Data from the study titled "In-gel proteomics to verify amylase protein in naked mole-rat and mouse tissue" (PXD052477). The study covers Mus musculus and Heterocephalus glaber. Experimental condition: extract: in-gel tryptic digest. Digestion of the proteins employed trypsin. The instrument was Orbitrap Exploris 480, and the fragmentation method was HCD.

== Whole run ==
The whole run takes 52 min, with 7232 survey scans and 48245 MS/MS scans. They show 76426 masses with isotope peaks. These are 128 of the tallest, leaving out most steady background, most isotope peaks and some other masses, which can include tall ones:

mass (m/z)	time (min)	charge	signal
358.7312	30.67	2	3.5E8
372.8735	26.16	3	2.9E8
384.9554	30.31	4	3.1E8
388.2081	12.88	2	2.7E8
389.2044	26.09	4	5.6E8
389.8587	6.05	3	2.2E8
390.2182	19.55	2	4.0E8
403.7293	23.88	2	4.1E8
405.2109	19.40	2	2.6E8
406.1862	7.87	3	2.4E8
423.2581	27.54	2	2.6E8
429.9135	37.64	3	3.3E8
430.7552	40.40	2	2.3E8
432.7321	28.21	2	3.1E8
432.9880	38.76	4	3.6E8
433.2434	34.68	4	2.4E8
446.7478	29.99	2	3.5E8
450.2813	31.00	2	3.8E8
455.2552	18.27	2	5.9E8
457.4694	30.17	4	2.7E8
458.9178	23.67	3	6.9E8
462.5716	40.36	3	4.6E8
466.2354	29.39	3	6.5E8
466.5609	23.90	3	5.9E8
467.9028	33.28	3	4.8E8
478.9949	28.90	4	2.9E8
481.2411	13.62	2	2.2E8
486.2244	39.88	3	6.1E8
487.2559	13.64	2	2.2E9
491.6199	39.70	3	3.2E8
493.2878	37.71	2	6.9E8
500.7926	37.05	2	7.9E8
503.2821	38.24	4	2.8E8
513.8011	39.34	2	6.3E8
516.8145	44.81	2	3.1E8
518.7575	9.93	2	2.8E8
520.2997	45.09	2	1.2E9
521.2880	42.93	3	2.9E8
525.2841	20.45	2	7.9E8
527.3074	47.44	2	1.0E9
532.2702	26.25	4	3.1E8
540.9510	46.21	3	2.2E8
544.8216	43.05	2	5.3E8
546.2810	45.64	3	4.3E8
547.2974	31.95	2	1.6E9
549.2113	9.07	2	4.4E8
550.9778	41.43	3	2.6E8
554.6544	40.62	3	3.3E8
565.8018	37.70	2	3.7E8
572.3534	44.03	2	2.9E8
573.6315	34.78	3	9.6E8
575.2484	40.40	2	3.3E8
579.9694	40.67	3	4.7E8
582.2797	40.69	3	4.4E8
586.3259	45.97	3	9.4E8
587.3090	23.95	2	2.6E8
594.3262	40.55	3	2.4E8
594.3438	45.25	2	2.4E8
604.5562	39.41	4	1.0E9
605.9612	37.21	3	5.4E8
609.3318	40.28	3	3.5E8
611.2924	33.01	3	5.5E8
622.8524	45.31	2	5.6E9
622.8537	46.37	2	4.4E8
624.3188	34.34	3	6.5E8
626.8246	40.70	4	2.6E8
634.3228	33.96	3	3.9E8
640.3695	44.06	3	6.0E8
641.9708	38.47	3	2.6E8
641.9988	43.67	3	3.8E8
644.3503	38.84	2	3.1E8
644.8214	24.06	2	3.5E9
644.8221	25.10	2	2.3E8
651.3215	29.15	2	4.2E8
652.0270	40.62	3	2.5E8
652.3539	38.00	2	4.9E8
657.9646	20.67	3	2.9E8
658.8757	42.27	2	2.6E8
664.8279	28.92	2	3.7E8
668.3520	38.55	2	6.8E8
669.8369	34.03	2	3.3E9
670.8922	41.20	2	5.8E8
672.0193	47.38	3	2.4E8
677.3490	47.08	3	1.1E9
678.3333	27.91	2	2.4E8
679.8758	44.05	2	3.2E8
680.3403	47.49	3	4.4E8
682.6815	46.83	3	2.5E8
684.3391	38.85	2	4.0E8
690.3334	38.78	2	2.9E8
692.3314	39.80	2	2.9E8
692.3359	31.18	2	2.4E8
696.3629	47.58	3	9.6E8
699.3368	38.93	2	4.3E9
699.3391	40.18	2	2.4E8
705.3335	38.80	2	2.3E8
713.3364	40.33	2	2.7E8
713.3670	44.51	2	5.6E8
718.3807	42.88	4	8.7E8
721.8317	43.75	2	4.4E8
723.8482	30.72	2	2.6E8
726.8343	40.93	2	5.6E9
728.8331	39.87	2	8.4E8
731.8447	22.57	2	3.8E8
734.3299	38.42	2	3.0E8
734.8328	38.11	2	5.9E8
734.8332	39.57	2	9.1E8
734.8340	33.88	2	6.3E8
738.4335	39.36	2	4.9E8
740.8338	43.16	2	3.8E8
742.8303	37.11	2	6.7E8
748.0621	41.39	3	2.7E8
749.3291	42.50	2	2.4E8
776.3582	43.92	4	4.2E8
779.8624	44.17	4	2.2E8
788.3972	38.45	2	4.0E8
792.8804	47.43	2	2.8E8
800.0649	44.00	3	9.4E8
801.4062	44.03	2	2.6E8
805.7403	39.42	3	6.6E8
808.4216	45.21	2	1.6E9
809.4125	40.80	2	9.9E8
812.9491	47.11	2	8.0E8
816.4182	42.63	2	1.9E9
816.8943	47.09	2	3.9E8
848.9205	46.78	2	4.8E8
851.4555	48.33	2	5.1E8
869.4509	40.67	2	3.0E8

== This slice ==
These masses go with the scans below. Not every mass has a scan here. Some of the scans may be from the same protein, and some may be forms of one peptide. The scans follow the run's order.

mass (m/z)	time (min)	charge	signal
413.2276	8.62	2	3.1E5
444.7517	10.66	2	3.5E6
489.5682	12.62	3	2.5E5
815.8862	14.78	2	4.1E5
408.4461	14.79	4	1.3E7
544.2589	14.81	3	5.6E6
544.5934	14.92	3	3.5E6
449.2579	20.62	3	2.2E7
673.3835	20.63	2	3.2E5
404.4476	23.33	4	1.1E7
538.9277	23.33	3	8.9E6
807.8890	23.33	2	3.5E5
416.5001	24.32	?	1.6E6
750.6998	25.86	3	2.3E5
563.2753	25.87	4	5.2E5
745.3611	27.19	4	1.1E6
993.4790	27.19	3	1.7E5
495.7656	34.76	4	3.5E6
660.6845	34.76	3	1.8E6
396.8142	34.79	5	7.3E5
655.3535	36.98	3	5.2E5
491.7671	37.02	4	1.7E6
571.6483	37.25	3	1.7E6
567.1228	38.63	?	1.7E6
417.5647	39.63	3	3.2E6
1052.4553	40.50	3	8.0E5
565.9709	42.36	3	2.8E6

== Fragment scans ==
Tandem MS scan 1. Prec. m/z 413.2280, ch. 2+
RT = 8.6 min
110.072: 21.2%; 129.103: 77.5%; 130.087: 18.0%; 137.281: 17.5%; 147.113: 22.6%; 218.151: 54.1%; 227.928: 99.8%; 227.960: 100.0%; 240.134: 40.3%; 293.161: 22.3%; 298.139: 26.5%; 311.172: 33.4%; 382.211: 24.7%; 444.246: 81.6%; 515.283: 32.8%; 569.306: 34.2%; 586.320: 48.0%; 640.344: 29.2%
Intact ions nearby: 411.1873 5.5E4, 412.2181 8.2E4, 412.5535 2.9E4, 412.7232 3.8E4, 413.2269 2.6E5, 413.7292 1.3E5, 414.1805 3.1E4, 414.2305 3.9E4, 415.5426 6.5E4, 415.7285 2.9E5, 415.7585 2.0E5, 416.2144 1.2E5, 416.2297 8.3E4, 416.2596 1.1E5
Annotated peaks:
147.113	y1
218.151	y2
444.246	y4
515.283	y5
586.320	y6
240.134	b2
311.172	b3
382.211	b4
129.103	y1-H2O
130.087	y1-NH3
293.161	b3-H2O
298.139	int. APE
Top candidate: [Gln->pyro-Glu]-QKAAPEAK [almost certain]
Source protein: Nucleolin (NCL, A0A0P6IWB7, Heterocephalus glaber)

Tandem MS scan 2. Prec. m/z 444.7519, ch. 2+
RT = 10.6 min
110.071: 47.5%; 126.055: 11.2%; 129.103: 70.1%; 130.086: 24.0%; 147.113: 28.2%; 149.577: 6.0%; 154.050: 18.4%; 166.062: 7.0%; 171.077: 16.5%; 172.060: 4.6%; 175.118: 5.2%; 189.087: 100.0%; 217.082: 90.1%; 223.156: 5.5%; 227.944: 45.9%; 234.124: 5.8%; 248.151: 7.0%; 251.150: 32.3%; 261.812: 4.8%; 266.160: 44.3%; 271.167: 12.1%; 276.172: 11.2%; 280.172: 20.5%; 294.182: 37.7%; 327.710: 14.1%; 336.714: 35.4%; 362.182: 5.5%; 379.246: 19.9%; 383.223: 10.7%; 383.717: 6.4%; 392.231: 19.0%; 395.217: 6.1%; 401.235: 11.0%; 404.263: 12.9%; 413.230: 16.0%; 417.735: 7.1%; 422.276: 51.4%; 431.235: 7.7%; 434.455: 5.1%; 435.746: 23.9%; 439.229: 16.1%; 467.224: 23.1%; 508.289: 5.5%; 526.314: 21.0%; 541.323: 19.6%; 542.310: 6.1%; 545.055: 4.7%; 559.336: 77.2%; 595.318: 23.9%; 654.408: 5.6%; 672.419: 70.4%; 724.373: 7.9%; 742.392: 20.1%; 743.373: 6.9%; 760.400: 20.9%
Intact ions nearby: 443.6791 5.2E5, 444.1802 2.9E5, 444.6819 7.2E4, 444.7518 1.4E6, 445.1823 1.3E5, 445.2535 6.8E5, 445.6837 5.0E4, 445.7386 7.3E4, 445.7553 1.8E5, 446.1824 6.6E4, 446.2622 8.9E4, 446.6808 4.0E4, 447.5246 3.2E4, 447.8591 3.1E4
Annotated peaks:
147.113	y1
294.182	y2
422.276	y3
559.336	y4
280.172	y4^2+
672.419	y5
336.714	y5^2+
401.235	y6^2+
217.082	b2
467.224	b4
595.318	b5
742.392	b6
129.103	y1-H2O
130.086	y1-NH3
276.172	y2-H2O
404.263	y3-H2O
541.323	y4-H2O
542.310	y4-NH3
392.231	y6-H2O^2+
724.373	b6-H2O
189.087	a2
439.229	a4
435.746	p-H2O^2+
223.156	int. LH-CO
251.150	int. LH
266.160	int. HK
379.246	int. LHK
413.230	int. HKF
508.289	int. ELHK
526.314	int. LHKF
110.071	immonium H
Top candidate: SELHKFK [almost certain]
Source protein: Septin-8 (Septin8, Q8CHH9, Mus musculus)

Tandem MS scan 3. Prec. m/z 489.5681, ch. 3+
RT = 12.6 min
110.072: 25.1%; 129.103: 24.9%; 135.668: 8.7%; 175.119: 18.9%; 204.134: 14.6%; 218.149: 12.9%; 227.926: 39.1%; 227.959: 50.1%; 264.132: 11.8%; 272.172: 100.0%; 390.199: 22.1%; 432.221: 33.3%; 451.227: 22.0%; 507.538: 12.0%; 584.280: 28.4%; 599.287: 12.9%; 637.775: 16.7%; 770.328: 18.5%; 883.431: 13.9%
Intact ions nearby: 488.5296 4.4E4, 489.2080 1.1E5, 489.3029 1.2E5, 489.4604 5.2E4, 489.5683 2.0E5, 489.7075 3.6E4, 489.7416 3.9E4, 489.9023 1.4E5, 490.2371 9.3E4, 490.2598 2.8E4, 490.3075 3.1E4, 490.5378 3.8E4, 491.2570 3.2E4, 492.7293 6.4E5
Annotated peaks:
204.134	y2
390.199	y4
264.132	y5^2+
584.280	y6
432.221	y13^3+
451.227	y14^3+
770.328	b8
129.103	y1-H2O
110.072	immonium H
Top candidate: DGPGEKDALGHGEGK [highly likely]
Source protein: glutaminase (Gls, A0AAX6Q9F2, Heterocephalus glaber)

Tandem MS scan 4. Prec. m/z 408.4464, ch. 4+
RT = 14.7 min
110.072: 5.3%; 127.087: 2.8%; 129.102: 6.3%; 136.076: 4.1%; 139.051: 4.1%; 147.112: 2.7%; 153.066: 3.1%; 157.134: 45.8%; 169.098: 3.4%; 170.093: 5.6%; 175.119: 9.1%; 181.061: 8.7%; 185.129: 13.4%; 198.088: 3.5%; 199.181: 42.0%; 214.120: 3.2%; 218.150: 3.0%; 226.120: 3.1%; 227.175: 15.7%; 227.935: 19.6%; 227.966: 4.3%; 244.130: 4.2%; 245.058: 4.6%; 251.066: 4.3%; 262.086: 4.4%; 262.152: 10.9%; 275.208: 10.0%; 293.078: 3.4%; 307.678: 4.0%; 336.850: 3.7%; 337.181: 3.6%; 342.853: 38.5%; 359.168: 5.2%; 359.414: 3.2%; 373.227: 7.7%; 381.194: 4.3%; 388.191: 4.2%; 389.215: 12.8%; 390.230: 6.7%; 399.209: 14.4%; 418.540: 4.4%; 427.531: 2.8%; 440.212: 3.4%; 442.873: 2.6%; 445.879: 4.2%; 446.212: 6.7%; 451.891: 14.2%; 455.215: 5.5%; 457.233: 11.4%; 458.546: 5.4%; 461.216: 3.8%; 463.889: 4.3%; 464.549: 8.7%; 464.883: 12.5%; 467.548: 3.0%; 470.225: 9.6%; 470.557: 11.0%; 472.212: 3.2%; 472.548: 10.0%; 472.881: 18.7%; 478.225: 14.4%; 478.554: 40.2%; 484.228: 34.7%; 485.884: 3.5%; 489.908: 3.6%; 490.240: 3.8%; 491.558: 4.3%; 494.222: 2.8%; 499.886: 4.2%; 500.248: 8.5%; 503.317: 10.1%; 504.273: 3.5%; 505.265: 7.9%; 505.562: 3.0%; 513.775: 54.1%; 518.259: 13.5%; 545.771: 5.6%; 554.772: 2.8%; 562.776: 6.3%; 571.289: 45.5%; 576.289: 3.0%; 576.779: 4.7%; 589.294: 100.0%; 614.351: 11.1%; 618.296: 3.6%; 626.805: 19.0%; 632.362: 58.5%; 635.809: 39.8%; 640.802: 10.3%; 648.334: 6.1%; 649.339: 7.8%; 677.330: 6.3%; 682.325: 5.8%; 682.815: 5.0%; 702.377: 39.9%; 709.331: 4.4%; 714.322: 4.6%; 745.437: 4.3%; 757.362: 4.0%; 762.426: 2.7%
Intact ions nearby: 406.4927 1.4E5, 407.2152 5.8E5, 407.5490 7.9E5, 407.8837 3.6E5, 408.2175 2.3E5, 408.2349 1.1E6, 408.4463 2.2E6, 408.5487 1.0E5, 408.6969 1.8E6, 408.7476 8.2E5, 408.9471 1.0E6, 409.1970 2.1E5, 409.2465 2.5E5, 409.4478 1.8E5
Annotated peaks:
175.119	y1
262.152	y2
399.209	y3
757.362	y6
457.233	y7^2+
513.775	y8^2+
342.853	y8^3+
571.289	y9^2+
381.194	y9^3+
635.809	y10^2+
709.331	y11^2+
214.120	b2
505.265	y8-NH3^2+
562.776	y9-NH3^2+
626.805	y10-H2O^2+
677.330	y11-CH4SO^2+
110.072	immonium H
Top candidate: VNM[Oxidation]EDLREQTHSR [almost certain]
Source protein: Septin-8 (Septin8, Q8CHH9, Mus musculus)

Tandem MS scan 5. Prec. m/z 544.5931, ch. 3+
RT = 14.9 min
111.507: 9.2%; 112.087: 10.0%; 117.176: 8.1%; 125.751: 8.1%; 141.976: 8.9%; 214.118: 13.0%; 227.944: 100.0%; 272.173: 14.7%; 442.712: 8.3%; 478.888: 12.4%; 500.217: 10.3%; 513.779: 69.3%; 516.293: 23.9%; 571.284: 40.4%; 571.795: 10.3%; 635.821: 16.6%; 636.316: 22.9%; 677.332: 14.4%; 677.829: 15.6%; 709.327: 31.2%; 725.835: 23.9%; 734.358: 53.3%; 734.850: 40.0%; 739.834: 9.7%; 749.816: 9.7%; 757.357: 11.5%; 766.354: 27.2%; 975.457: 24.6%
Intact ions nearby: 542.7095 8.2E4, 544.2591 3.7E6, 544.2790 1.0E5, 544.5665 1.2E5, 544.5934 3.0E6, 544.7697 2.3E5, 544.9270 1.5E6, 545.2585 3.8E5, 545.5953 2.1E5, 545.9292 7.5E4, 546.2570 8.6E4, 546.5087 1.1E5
Annotated peaks:
757.357	y6
513.779	y8^2+
571.284	y9^2+
635.821	y10^2+
709.327	y11^2+
766.354	y12^2+
214.118	b2
677.332	y11-CH4SO^2+
112.087	immonium R-NH3
677.829	y11-CH4SO^2+ isotope
Top candidate: VNM[Oxidation]EDLREQTHSR picked at isotope +1 [almost certain]
Source protein: Septin-8 (Septin8, Q8CHH9, Mus musculus)

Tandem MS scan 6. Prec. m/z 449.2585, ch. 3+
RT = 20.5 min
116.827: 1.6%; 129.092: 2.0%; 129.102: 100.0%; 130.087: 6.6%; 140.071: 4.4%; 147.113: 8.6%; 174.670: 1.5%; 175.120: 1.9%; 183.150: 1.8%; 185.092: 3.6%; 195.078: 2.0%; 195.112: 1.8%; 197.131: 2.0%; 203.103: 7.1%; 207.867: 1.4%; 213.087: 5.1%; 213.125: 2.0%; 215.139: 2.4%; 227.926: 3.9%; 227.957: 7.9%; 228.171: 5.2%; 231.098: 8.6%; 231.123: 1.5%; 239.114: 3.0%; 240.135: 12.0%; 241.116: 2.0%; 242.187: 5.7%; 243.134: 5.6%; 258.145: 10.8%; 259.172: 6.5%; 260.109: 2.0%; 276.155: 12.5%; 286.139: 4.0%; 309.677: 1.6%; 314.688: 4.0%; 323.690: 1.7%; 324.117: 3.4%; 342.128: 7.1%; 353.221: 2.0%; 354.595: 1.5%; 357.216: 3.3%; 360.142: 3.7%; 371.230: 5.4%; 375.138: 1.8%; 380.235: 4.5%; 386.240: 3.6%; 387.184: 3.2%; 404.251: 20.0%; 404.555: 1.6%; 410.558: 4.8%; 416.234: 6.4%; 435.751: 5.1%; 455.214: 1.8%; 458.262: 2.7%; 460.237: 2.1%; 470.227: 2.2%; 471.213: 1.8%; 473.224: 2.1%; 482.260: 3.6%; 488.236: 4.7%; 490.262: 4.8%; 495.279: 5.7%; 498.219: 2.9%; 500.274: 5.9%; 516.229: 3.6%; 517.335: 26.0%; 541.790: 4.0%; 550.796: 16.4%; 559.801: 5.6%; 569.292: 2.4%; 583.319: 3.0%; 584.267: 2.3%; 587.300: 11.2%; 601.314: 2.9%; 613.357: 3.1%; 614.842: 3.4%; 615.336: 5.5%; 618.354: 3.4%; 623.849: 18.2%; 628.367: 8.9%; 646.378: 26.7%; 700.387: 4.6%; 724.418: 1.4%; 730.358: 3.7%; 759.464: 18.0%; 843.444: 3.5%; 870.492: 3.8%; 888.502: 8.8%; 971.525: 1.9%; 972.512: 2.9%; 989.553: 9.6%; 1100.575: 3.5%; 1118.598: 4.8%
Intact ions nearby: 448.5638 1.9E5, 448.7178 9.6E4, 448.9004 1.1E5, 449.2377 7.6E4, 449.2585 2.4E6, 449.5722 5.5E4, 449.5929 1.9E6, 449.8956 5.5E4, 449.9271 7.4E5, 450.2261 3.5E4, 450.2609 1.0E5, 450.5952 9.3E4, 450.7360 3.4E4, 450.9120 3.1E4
Annotated peaks:
147.113	y1
276.155	y2
404.251	y3
517.335	y4
259.172	y4^2+
646.378	y5
323.690	y5^2+
759.464	y6
380.235	y6^2+
888.502	y7
989.553	y8
495.279	y8^2+
1118.598	y9
559.801	y9^2+
623.849	y10^2+
416.234	y10^3+
228.171	b2
357.216	b3
458.262	b4
587.300	b5
700.387	b6
129.102	y1-H2O
130.087	y1-NH3
258.145	y2-H2O
386.240	y3-H2O
628.367	y5-H2O
314.688	y5-H2O^2+
371.230	y6-H2O^2+
870.492	y7-H2O
435.751	y7-H2O^2+
1100.575	y9-H2O
550.796	y9-H2O^2+
614.842	y10-H2O^2+
615.336	y10-NH3^2+
569.292	b5-H2O
203.103	int. ET-CO
213.087	int. ET-H2O
215.139	int. EL-CO
231.098	int. ET
242.187	int. LK
243.134	int. EL
342.128	int. ETE-H2O
360.142	int. ETE
473.224	int. ETEL
488.236	int. KETE
500.274	int. ELKE
Top candidate: VKETELELKEK [almost certain]
Source protein: Septin-8 (Septin8, Q8CHH9, Mus musculus)

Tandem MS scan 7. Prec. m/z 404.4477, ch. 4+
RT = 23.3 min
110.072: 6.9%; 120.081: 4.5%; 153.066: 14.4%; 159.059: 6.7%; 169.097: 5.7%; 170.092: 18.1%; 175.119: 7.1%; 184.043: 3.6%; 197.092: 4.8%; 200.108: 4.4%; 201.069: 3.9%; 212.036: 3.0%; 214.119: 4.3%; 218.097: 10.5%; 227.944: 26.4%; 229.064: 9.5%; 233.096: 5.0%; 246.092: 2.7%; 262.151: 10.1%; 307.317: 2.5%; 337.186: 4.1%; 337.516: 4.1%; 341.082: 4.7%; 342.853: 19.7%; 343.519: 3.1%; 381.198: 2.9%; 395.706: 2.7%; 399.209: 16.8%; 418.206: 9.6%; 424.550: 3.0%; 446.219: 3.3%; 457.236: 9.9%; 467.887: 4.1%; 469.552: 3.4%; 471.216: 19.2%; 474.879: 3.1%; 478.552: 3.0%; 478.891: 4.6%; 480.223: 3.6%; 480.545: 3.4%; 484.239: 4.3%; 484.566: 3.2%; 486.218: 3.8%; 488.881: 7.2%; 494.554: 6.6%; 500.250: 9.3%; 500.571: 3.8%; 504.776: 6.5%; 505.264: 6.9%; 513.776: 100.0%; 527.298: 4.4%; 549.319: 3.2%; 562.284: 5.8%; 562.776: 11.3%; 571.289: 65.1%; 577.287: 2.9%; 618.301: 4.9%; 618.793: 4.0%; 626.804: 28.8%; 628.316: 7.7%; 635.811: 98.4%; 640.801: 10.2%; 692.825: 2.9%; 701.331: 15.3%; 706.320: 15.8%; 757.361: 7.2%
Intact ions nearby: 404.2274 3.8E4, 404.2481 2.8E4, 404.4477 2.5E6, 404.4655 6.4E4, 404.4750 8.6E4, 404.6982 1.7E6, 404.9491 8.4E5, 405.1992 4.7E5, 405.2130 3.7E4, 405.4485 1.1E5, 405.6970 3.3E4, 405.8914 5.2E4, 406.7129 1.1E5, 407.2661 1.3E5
Relative to scan 4, this peptide measures about 15.99 Da lighter. The peaks in common include that scan's y3, y6, y7^2+, y8^2+, y8^3+, y9^2+, y9^3+ and y10^2+. Shifted by that mass, divided by the ion's charge: scan 4's y11^2+ to 701.331.
Annotated peaks:
175.119	y1
262.151	y2
399.209	y3
200.108	y3^2+
628.316	y5
757.361	y6
457.236	y7^2+
513.776	y8^2+
342.853	y8^3+
571.289	y9^2+
381.198	y9^3+
635.811	y10^2+
701.331	y11^2+
467.887	y11^3+
214.119	b2
504.776	y8-H2O^2+
505.264	y8-NH3^2+
562.284	y9-H2O^2+
562.776	y9-NH3^2+
626.804	y10-H2O^2+
692.825	y11-NH3^2+
197.092	b2-NH3
218.097	int. NM-CO
246.092	int. NM
527.298	int. LREQ
110.072	immonium H
Top candidate: VNMEDLREQTHSR [almost certain]
Source protein: Septin-8 (Septin8, Q8CHH9, Mus musculus)

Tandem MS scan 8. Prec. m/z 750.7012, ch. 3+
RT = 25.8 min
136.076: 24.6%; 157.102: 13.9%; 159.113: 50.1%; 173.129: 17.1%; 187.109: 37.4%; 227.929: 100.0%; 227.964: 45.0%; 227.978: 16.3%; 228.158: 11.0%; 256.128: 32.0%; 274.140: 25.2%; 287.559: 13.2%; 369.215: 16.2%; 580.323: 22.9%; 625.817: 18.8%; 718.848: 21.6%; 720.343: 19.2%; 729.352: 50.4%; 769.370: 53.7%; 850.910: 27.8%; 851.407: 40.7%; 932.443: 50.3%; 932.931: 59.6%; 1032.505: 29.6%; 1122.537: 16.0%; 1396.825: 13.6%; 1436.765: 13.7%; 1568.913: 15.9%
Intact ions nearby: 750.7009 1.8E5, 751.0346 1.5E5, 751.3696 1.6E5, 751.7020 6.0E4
Annotated peaks:
580.323	y5
1122.537	y10
625.817	y11^2+
718.848	y13^2+
769.370	y14^2+
850.910	y15^2+
932.443	y16^2+
1032.505	y18^2+
187.109	b2
274.140	b3
256.128	b3-H2O
369.215	b4-H2O
159.113	a2
136.076	immonium Y
851.407	y15^2+ isotope
Top candidate: SVSLYYTGEKGQNQDYRGGK [highly likely]
Source protein: Nucleolin (NCL, A0A0P6IWB7, Heterocephalus glaber)

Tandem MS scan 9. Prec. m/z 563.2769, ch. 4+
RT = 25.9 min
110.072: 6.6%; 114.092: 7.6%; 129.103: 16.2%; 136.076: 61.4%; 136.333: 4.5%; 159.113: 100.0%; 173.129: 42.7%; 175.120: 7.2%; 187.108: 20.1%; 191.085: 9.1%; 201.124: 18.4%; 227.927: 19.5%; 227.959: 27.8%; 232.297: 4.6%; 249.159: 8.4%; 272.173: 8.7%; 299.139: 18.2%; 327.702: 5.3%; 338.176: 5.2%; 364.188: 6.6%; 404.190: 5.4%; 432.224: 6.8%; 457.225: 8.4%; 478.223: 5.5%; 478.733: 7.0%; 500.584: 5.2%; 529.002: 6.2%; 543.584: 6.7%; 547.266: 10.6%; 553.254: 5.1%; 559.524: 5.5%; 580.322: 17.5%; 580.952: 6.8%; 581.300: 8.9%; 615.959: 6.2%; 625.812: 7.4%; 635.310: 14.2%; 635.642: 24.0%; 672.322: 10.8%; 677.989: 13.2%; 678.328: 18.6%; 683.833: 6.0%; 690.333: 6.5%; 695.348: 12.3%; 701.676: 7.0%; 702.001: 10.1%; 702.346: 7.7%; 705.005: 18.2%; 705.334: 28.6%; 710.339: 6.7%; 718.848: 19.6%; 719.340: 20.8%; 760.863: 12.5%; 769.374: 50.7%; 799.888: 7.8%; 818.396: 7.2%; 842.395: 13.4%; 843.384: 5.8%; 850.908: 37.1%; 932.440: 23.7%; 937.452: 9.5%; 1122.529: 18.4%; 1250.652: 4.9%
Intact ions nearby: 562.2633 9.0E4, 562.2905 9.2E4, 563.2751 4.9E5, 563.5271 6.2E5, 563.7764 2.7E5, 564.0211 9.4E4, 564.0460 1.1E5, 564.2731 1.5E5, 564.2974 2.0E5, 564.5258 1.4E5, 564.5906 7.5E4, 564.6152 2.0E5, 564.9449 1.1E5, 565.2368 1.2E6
The same neutral mass as scan 8, at another charge and at about the same time. Recurring here: scan 8's b2, y5, y10, y11^2+, y13^2+, y14^2+, y15^2+ and y16^2+.
Annotated peaks:
580.322	y5
695.348	y6
937.452	y8
1122.529	y10
625.812	y11^2+
690.333	y12^2+
718.848	y13^2+
769.374	y14^2+
850.908	y15^2+
932.440	y16^2+
187.108	b2
702.001	b19^3+
129.103	y1-H2O
678.328	y6-NH3
553.254	y10-NH3^2+
710.339	y13-NH3^2+
760.863	y14-NH3^2+
842.395	y15-NH3^2+
705.334	b13-H2O^2+
159.113	a2
173.129	int. SL-CO
201.124	int. SL
364.188	int. SLY
136.076	immonium Y
Top candidate: SVSLYYTGEKGQNQDYRGGK [almost certain]
Source protein: Nucleolin (NCL, A0A0P6IWB7, Heterocephalus glaber)

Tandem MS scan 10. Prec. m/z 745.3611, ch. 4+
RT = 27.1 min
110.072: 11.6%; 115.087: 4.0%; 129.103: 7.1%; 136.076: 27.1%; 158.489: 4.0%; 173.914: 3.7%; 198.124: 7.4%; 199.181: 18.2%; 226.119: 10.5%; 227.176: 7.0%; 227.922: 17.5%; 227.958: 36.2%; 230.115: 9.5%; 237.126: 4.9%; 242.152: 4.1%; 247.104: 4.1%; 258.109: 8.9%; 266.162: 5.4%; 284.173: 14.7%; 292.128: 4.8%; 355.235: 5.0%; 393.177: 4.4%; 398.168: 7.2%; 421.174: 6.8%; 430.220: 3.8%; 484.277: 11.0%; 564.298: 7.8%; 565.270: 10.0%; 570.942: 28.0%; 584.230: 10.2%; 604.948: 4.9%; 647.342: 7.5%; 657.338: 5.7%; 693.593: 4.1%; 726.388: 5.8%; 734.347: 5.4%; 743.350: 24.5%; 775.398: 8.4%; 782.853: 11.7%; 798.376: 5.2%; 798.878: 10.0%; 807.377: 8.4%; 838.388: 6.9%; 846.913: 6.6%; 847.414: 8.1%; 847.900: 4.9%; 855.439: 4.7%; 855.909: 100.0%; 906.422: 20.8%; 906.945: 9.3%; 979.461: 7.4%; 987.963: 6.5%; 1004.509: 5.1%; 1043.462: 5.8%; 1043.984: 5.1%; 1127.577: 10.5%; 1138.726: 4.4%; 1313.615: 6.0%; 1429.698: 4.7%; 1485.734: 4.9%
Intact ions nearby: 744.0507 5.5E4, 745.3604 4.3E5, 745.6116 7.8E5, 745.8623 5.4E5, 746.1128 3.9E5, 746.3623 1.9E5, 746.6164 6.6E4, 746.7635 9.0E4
Annotated peaks:
284.173	y2
726.388	y6
855.439	y7
1127.577	y10
564.298	y10^2+
743.350	y14^2+
807.377	y15^2+
855.909	y16^2+
570.942	y16^3+
906.422	y17^2+
987.963	y18^2+
227.176	b2
355.235	b3
484.277	b4
647.342	b5
775.398	b6
1004.509	b8
129.103	y1-H2O
266.162	y2-H2O
734.347	y14-H2O^2+
798.376	y15-H2O^2+
798.878	y15-NH3^2+
846.913	y16-H2O^2+
979.461	y18-NH3^2+
199.181	a2
198.124	int. PQ-CO
226.119	int. PQ
230.115	int. QT
242.152	int. LQ
258.109	int. QE
292.128	int. YQ
393.177	int. YQT
398.168	int. PQGD
421.174	int. QEY
584.230	int. PQGDAD
110.072	immonium H
136.076	immonium Y
847.414	y16-H2O^2+ isotope
Top candidate: ILQEYQTQYTPQGDADSGKENQTVHK [almost certain]
Source protein: glutaminase (Gls, A0AAX6Q9F2, Heterocephalus glaber)

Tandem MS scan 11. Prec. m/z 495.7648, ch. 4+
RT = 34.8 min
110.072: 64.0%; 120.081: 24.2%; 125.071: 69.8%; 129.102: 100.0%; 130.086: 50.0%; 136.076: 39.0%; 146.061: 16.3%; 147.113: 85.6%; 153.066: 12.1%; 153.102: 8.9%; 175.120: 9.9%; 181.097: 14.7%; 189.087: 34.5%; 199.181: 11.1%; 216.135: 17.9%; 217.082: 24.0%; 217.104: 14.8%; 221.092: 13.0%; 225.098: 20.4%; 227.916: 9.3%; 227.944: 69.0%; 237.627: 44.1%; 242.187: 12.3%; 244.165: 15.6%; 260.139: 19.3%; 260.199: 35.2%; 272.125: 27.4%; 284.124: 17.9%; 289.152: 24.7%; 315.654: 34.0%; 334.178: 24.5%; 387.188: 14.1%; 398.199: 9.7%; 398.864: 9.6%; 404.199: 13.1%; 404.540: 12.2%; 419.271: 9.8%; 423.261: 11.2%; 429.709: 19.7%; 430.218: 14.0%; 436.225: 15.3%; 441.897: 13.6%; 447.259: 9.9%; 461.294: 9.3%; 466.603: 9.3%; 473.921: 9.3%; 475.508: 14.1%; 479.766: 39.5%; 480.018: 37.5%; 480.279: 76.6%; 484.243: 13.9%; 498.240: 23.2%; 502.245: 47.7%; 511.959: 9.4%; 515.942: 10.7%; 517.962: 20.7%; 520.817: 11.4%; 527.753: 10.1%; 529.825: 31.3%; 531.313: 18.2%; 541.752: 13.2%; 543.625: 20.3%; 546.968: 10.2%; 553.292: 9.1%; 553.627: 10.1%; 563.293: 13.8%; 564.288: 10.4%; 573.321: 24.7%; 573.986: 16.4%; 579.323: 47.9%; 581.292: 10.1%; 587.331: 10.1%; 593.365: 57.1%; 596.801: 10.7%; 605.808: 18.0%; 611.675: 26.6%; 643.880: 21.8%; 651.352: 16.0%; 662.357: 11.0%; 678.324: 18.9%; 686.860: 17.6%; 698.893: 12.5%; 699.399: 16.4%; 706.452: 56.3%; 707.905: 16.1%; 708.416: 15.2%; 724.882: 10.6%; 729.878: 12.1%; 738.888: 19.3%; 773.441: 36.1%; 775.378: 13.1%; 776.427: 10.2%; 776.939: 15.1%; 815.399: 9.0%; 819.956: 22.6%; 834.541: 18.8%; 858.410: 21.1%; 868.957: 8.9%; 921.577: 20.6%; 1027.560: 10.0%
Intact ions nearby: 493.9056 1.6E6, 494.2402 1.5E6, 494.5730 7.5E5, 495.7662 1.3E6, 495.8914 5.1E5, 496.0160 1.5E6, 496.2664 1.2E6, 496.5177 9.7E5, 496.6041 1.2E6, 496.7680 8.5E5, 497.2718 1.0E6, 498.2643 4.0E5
Annotated peaks:
147.113	y1
260.199	y2
423.261	y3
480.279	y4
593.365	y5
706.452	y6
834.541	y7
921.577	y8
461.294	y8^2+
529.825	y9^2+
587.331	y10^2+
643.880	y11^2+
707.905	y12^2+
776.427	y13^2+
517.962	y13^3+
819.956	y14^2+
546.968	y14^3+
579.323	y15^3+
611.675	y16^3+
404.199	b7^2+
129.102	y1-H2O
130.086	y1-NH3
242.187	y2-H2O
520.817	y9-H2O^2+
698.893	y12-H2O^2+
699.399	y12-NH3^2+
181.097	b2-CH4SO
502.245	b5-CH4SO
858.410	b8-CH4SO
217.104	a2
479.766	p-CH4SO^4+
334.178	int. LGY
447.259	int. LLGY
563.293	int. PSHQL
678.324	int. PSHQLD
110.072	immonium H
136.076	immonium Y
480.018	p-CH4SO^4+ isotope
Top candidate: M[Oxidation]PPSHQLDHSKLLGYLK [almost certain]
Source protein: Rho GTPase-activating protein 1 (Arhgap1, Q5FWK3, Mus musculus)

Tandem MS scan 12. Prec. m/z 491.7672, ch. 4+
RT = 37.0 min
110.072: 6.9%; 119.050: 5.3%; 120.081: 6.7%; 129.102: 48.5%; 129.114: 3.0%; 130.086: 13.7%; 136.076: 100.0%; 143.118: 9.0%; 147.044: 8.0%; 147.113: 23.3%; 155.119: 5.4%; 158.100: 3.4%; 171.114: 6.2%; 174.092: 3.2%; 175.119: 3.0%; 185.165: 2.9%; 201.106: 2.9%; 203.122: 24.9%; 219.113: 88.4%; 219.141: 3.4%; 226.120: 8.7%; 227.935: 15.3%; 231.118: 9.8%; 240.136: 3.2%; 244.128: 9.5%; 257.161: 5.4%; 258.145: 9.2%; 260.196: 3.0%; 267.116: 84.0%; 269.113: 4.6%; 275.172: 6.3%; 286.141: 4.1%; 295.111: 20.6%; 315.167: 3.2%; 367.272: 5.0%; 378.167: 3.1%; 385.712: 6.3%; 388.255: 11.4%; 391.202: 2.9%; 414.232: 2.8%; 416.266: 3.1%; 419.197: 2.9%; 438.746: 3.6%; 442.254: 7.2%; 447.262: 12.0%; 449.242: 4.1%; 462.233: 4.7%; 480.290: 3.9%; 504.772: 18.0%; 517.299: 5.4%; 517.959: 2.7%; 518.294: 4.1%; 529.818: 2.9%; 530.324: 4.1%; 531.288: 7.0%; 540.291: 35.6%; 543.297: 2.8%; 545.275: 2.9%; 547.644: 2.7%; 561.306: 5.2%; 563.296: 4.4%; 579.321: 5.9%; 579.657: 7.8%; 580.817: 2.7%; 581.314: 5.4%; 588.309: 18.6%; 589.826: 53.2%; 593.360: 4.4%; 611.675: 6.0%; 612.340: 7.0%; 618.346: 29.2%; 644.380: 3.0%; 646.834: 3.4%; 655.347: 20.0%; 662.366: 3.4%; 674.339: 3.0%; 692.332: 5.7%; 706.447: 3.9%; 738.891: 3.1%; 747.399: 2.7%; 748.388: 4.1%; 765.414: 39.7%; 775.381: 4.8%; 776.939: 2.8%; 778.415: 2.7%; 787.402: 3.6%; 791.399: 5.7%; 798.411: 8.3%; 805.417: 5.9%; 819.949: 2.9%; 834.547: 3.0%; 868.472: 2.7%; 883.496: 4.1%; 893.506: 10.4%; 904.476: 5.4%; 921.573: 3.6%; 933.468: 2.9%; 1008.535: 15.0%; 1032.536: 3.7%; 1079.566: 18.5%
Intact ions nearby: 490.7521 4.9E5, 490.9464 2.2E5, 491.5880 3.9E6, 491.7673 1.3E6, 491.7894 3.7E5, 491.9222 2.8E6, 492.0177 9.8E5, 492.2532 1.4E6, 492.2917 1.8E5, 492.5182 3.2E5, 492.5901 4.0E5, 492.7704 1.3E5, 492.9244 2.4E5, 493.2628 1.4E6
Compared with scan 11, this peptide measures about 15.99 Da lighter. The peaks in common include scan 11's y6, y7, y8, y9^2+, y13^3+, y14^2+, y15^3+ and y16^3+.
Annotated peaks:
147.113	y1
260.196	y2
480.290	y4
593.360	y5
706.447	y6
834.547	y7
921.573	y8
529.818	y9^2+
517.959	y13^3+
819.949	y14^2+
868.472	y15^2+
579.321	y15^3+
611.675	y16^3+
791.399	b7
129.102	y1-H2O
130.086	y1-NH3
201.106	a2
655.347	p^3+
110.072	immonium H
136.076	immonium Y
518.294	y13^3+ isotope
579.657	y15^3+ isotope
Top candidate: MPPSHQLDHSKLLGYLK [almost certain]
Source protein: Rho GTPase-activating protein 1 (Arhgap1, Q5FWK3, Mus musculus)

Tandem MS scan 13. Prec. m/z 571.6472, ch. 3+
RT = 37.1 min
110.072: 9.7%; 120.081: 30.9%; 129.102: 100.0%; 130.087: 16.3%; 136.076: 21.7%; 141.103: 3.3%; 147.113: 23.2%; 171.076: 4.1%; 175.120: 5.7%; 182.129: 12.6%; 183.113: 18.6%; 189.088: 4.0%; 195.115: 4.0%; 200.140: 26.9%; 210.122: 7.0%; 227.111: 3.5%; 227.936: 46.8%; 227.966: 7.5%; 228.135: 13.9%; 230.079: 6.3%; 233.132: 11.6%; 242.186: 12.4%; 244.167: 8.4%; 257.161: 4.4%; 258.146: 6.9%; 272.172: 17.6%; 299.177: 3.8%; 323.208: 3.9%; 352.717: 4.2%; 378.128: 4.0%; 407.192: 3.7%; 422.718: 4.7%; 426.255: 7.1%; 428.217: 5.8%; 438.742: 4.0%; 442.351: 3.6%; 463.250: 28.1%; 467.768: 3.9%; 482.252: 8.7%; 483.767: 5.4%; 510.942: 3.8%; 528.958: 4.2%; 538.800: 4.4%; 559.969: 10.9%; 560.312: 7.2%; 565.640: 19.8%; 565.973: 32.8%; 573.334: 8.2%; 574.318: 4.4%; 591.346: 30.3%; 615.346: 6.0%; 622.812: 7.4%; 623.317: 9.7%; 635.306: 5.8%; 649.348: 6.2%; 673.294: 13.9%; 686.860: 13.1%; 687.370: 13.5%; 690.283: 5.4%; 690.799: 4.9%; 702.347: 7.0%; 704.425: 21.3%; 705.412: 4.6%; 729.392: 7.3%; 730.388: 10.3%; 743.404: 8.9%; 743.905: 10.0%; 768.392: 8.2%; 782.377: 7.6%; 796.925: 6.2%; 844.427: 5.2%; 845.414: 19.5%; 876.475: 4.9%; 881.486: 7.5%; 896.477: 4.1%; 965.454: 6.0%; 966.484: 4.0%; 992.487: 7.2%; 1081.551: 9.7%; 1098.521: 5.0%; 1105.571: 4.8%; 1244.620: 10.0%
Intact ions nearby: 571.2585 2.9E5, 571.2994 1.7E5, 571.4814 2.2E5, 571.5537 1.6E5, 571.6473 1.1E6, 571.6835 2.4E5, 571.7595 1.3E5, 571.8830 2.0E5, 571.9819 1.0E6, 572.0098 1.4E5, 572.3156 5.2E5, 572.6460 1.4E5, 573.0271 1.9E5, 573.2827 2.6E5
Annotated peaks:
147.113	y1
463.250	y4
591.346	y5
704.425	y6
352.717	y6^2+
426.255	y7^2+
483.767	y8^2+
1081.551	y9
1244.620	y10
622.812	y10^2+
686.860	y11^2+
743.404	y12^2+
528.958	y13^3+
228.135	b2
129.102	y1-H2O
130.087	y1-NH3
257.161	y2-H2O
258.146	y2-NH3
573.334	y5-H2O
574.318	y5-NH3
210.122	b2-H2O
323.208	b3-H2O
615.346	b5-NH3
729.392	b6-H2O
730.388	b6-NH3
844.427	b7-H2O
845.414	b7-NH3
422.718	b7-H2O^2+
992.487	b8-NH3
1105.571	b9-NH3
200.140	a2
565.640	p-H2O^3+
565.973	p-NH3^3+
171.076	int. ST-H2O
189.088	int. ST
242.186	int. LK
378.128	int. DDF
407.192	int. KYD
120.081	immonium F
136.076	immonium Y
623.317	y10^2+ isotope
743.905	y12^2+ isotope
Top candidate: QVLKYDDFLKSTQK [almost certain]
Source protein: Rho GTPase-activating protein 1 (Arhgap1, Q5FWK3, Mus musculus)

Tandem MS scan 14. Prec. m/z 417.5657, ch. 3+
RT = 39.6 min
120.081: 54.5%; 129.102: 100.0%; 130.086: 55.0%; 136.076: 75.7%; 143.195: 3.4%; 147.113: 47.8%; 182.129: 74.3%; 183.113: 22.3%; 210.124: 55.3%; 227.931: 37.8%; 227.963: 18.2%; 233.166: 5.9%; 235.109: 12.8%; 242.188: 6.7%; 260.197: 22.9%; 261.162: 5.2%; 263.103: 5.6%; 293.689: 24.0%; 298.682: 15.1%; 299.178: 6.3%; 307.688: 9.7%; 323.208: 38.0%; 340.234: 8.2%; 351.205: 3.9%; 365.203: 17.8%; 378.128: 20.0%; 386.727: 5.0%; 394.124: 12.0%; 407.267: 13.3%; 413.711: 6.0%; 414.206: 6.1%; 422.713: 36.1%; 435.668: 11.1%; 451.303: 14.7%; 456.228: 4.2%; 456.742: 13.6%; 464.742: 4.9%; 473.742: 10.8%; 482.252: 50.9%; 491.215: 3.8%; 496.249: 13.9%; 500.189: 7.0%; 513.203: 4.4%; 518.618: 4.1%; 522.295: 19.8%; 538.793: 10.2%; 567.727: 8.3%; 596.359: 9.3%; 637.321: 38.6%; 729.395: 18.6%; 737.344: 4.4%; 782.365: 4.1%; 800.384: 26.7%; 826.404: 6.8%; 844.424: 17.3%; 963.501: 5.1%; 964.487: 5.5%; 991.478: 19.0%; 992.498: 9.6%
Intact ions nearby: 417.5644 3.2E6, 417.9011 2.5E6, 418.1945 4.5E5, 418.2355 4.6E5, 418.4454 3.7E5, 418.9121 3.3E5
Annotated peaks: none made
Top candidate: not identified

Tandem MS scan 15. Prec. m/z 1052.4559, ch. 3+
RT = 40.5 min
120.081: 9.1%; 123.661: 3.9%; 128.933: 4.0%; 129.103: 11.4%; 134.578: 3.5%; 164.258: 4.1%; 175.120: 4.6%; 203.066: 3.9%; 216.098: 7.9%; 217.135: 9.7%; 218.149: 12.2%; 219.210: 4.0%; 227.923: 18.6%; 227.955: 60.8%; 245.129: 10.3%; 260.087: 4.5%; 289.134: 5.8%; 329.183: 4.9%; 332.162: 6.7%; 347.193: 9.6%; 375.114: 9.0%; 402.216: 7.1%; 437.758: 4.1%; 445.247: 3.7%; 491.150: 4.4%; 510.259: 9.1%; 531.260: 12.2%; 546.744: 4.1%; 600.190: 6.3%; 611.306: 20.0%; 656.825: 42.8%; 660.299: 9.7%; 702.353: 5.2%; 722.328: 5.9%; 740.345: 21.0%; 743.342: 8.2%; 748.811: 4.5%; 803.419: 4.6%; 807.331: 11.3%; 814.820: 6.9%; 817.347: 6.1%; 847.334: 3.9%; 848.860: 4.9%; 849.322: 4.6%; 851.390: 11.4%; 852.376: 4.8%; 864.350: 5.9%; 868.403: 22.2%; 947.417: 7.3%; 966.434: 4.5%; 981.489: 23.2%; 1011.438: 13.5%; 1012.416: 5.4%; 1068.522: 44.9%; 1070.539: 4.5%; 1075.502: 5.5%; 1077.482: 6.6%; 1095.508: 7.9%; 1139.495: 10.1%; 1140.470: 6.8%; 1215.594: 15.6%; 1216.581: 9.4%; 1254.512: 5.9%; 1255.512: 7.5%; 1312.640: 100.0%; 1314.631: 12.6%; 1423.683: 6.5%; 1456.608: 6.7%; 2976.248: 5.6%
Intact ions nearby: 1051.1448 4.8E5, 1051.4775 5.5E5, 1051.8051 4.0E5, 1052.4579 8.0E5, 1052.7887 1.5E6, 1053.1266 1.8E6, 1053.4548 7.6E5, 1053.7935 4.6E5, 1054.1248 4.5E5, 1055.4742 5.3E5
Annotated peaks:
218.149	y2
347.193	y3
510.259	y4
611.306	y5
740.345	y6
868.403	y7
981.489	y8
1068.522	y9
1215.594	y10
1312.640	y11
656.825	y11^2+
289.134	b2
402.216	b3
531.260	b4
660.299	b5
807.331	b6
864.350	b7
1011.438	b8
1139.495	b9
1254.512	b10
814.820	b14^2+
129.103	y1-H2O
329.183	y3-H2O
722.328	y6-H2O
851.390	y7-NH3
1423.683	y12-NH3
743.342	b6-CH4SO
847.334	b7-NH3
849.322	b15-H2O^2+
203.066	int. DS
216.098	int. SQ
217.135	int. PF-CO
245.129	int. PF
260.087	int. SDG
332.162	int. PFS
375.114	int. DSDG
445.247	int. PFSL
120.081	immonium F
1255.512	b10 isotope
Top candidate: C[Carbamidomethyl]KLEEM[Oxidation]GFQDSDGDSQPFSLQETYEAK [almost certain]
Source protein: Septin-8 (Septin8, Q8CHH9, Mus musculus)

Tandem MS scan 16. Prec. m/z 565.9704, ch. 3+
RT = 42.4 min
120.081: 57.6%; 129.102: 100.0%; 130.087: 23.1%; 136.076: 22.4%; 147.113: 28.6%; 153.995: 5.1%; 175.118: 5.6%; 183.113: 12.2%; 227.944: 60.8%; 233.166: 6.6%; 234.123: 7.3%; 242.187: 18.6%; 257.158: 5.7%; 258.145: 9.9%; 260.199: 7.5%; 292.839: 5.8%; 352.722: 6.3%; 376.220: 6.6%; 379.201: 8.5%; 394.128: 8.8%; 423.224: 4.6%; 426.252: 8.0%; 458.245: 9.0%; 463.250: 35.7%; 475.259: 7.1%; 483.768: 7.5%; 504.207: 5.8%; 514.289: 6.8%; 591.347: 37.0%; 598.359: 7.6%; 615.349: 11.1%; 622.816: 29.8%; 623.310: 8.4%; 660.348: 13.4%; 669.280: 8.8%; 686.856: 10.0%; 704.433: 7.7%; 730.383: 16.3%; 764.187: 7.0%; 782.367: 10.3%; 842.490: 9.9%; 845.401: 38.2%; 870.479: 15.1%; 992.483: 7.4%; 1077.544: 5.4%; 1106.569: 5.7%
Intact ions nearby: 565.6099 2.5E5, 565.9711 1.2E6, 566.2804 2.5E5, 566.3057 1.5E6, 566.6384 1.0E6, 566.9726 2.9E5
Against scan 13, the neutral mass is about 17.03 Da lighter. The peaks in common include scan 13's y4, y5, y6, y6^2+, y7^2+, y8^2+, y10^2+ and y11^2+.
Annotated peaks:
147.113	y1
376.220	y3
463.250	y4
591.347	y5
704.433	y6
352.722	y6^2+
426.252	y7^2+
483.768	y8^2+
622.816	y10^2+
686.856	y11^2+
458.245	y11^3+
615.349	b5
730.383	b6
845.401	b7
992.483	b8
129.102	y1-H2O
130.087	y1-NH3
258.145	y2-NH3
475.259	y8-NH3^2+
183.113	a2
242.187	int. LK
394.128	int. YDD
120.081	immonium F
136.076	immonium Y
Top candidate: [Gln->pyro-Glu]-QVLKYDDFLKSTQK [almost certain]
Source protein: Rho GTPase-activating protein 1 (Arhgap1, Q5FWK3, Mus musculus)

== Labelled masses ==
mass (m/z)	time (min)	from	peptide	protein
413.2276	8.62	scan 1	[Gln->pyro-Glu]-QKAAPEAK	NCL
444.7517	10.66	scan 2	SELHKFK	Septin8
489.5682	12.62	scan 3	DGPGEKDALGHGEGK	Gls
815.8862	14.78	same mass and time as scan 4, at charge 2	VNM[Oxidation]EDLREQTHSR	Septin8
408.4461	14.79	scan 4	VNM[Oxidation]EDLREQTHSR	Septin8
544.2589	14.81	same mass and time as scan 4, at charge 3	VNM[Oxidation]EDLREQTHSR	Septin8
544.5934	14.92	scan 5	VNM[Oxidation]EDLREQTHSR picked at isotope +1	Septin8
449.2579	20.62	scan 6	VKETELELKEK	Septin8
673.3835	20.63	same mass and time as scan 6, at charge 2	VKETELELKEK	Septin8
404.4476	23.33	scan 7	VNMEDLREQTHSR	Septin8
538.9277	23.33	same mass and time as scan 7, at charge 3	VNMEDLREQTHSR	Septin8
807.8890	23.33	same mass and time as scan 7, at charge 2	VNMEDLREQTHSR	Septin8
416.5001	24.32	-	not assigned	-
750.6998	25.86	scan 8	SVSLYYTGEKGQNQDYRGGK	NCL
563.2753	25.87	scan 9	SVSLYYTGEKGQNQDYRGGK	NCL
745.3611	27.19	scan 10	ILQEYQTQYTPQGDADSGKENQTVHK	Gls
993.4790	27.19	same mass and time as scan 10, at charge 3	ILQEYQTQYTPQGDADSGKENQTVHK	Gls
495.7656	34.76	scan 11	M[Oxidation]PPSHQLDHSKLLGYLK	Arhgap1
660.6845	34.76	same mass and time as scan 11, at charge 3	M[Oxidation]PPSHQLDHSKLLGYLK	Arhgap1
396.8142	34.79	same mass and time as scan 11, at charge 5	M[Oxidation]PPSHQLDHSKLLGYLK	Arhgap1
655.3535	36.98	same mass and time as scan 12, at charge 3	MPPSHQLDHSKLLGYLK	Arhgap1
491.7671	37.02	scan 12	MPPSHQLDHSKLLGYLK	Arhgap1
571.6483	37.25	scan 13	QVLKYDDFLKSTQK	Arhgap1
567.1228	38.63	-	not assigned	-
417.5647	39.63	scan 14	not assigned	-
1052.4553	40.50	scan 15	C[Carbamidomethyl]KLEEM[Oxidation]GFQDSDGDSQPFSLQETYEAK	Septin8
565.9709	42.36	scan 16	[Gln->pyro-Glu]-QVLKYDDFLKSTQK	Arhgap1

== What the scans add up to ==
- Scans 1, 8 and 9: 2 peptides of Nucleolin (NCL, A0A0P6IWB7, Heterocephalus glaber). These scans cover residues 287-294 and 458-477 of its 710 residues.
- Scans 2, 4, 5, 6, 7 and 15: 4 peptides of Septin-8 (Septin8, Q8CHH9, Mus musculus). These scans cover residues 194-200, 283-295, 303-329 and 352-362 of its 429 residues.
- Scans 3 and 10: 2 peptides of glutaminase (Gls, A0AAX6Q9F2, Heterocephalus glaber). These scans cover residues 107-121 and 610-635 of its 641 residues.
- Scans 11, 12, 13 and 16: 2 peptides of Rho GTPase-activating protein 1 (Arhgap1, Q5FWK3, Mus musculus). These scans cover residues 93-109 and 209-222 of its 439 residues.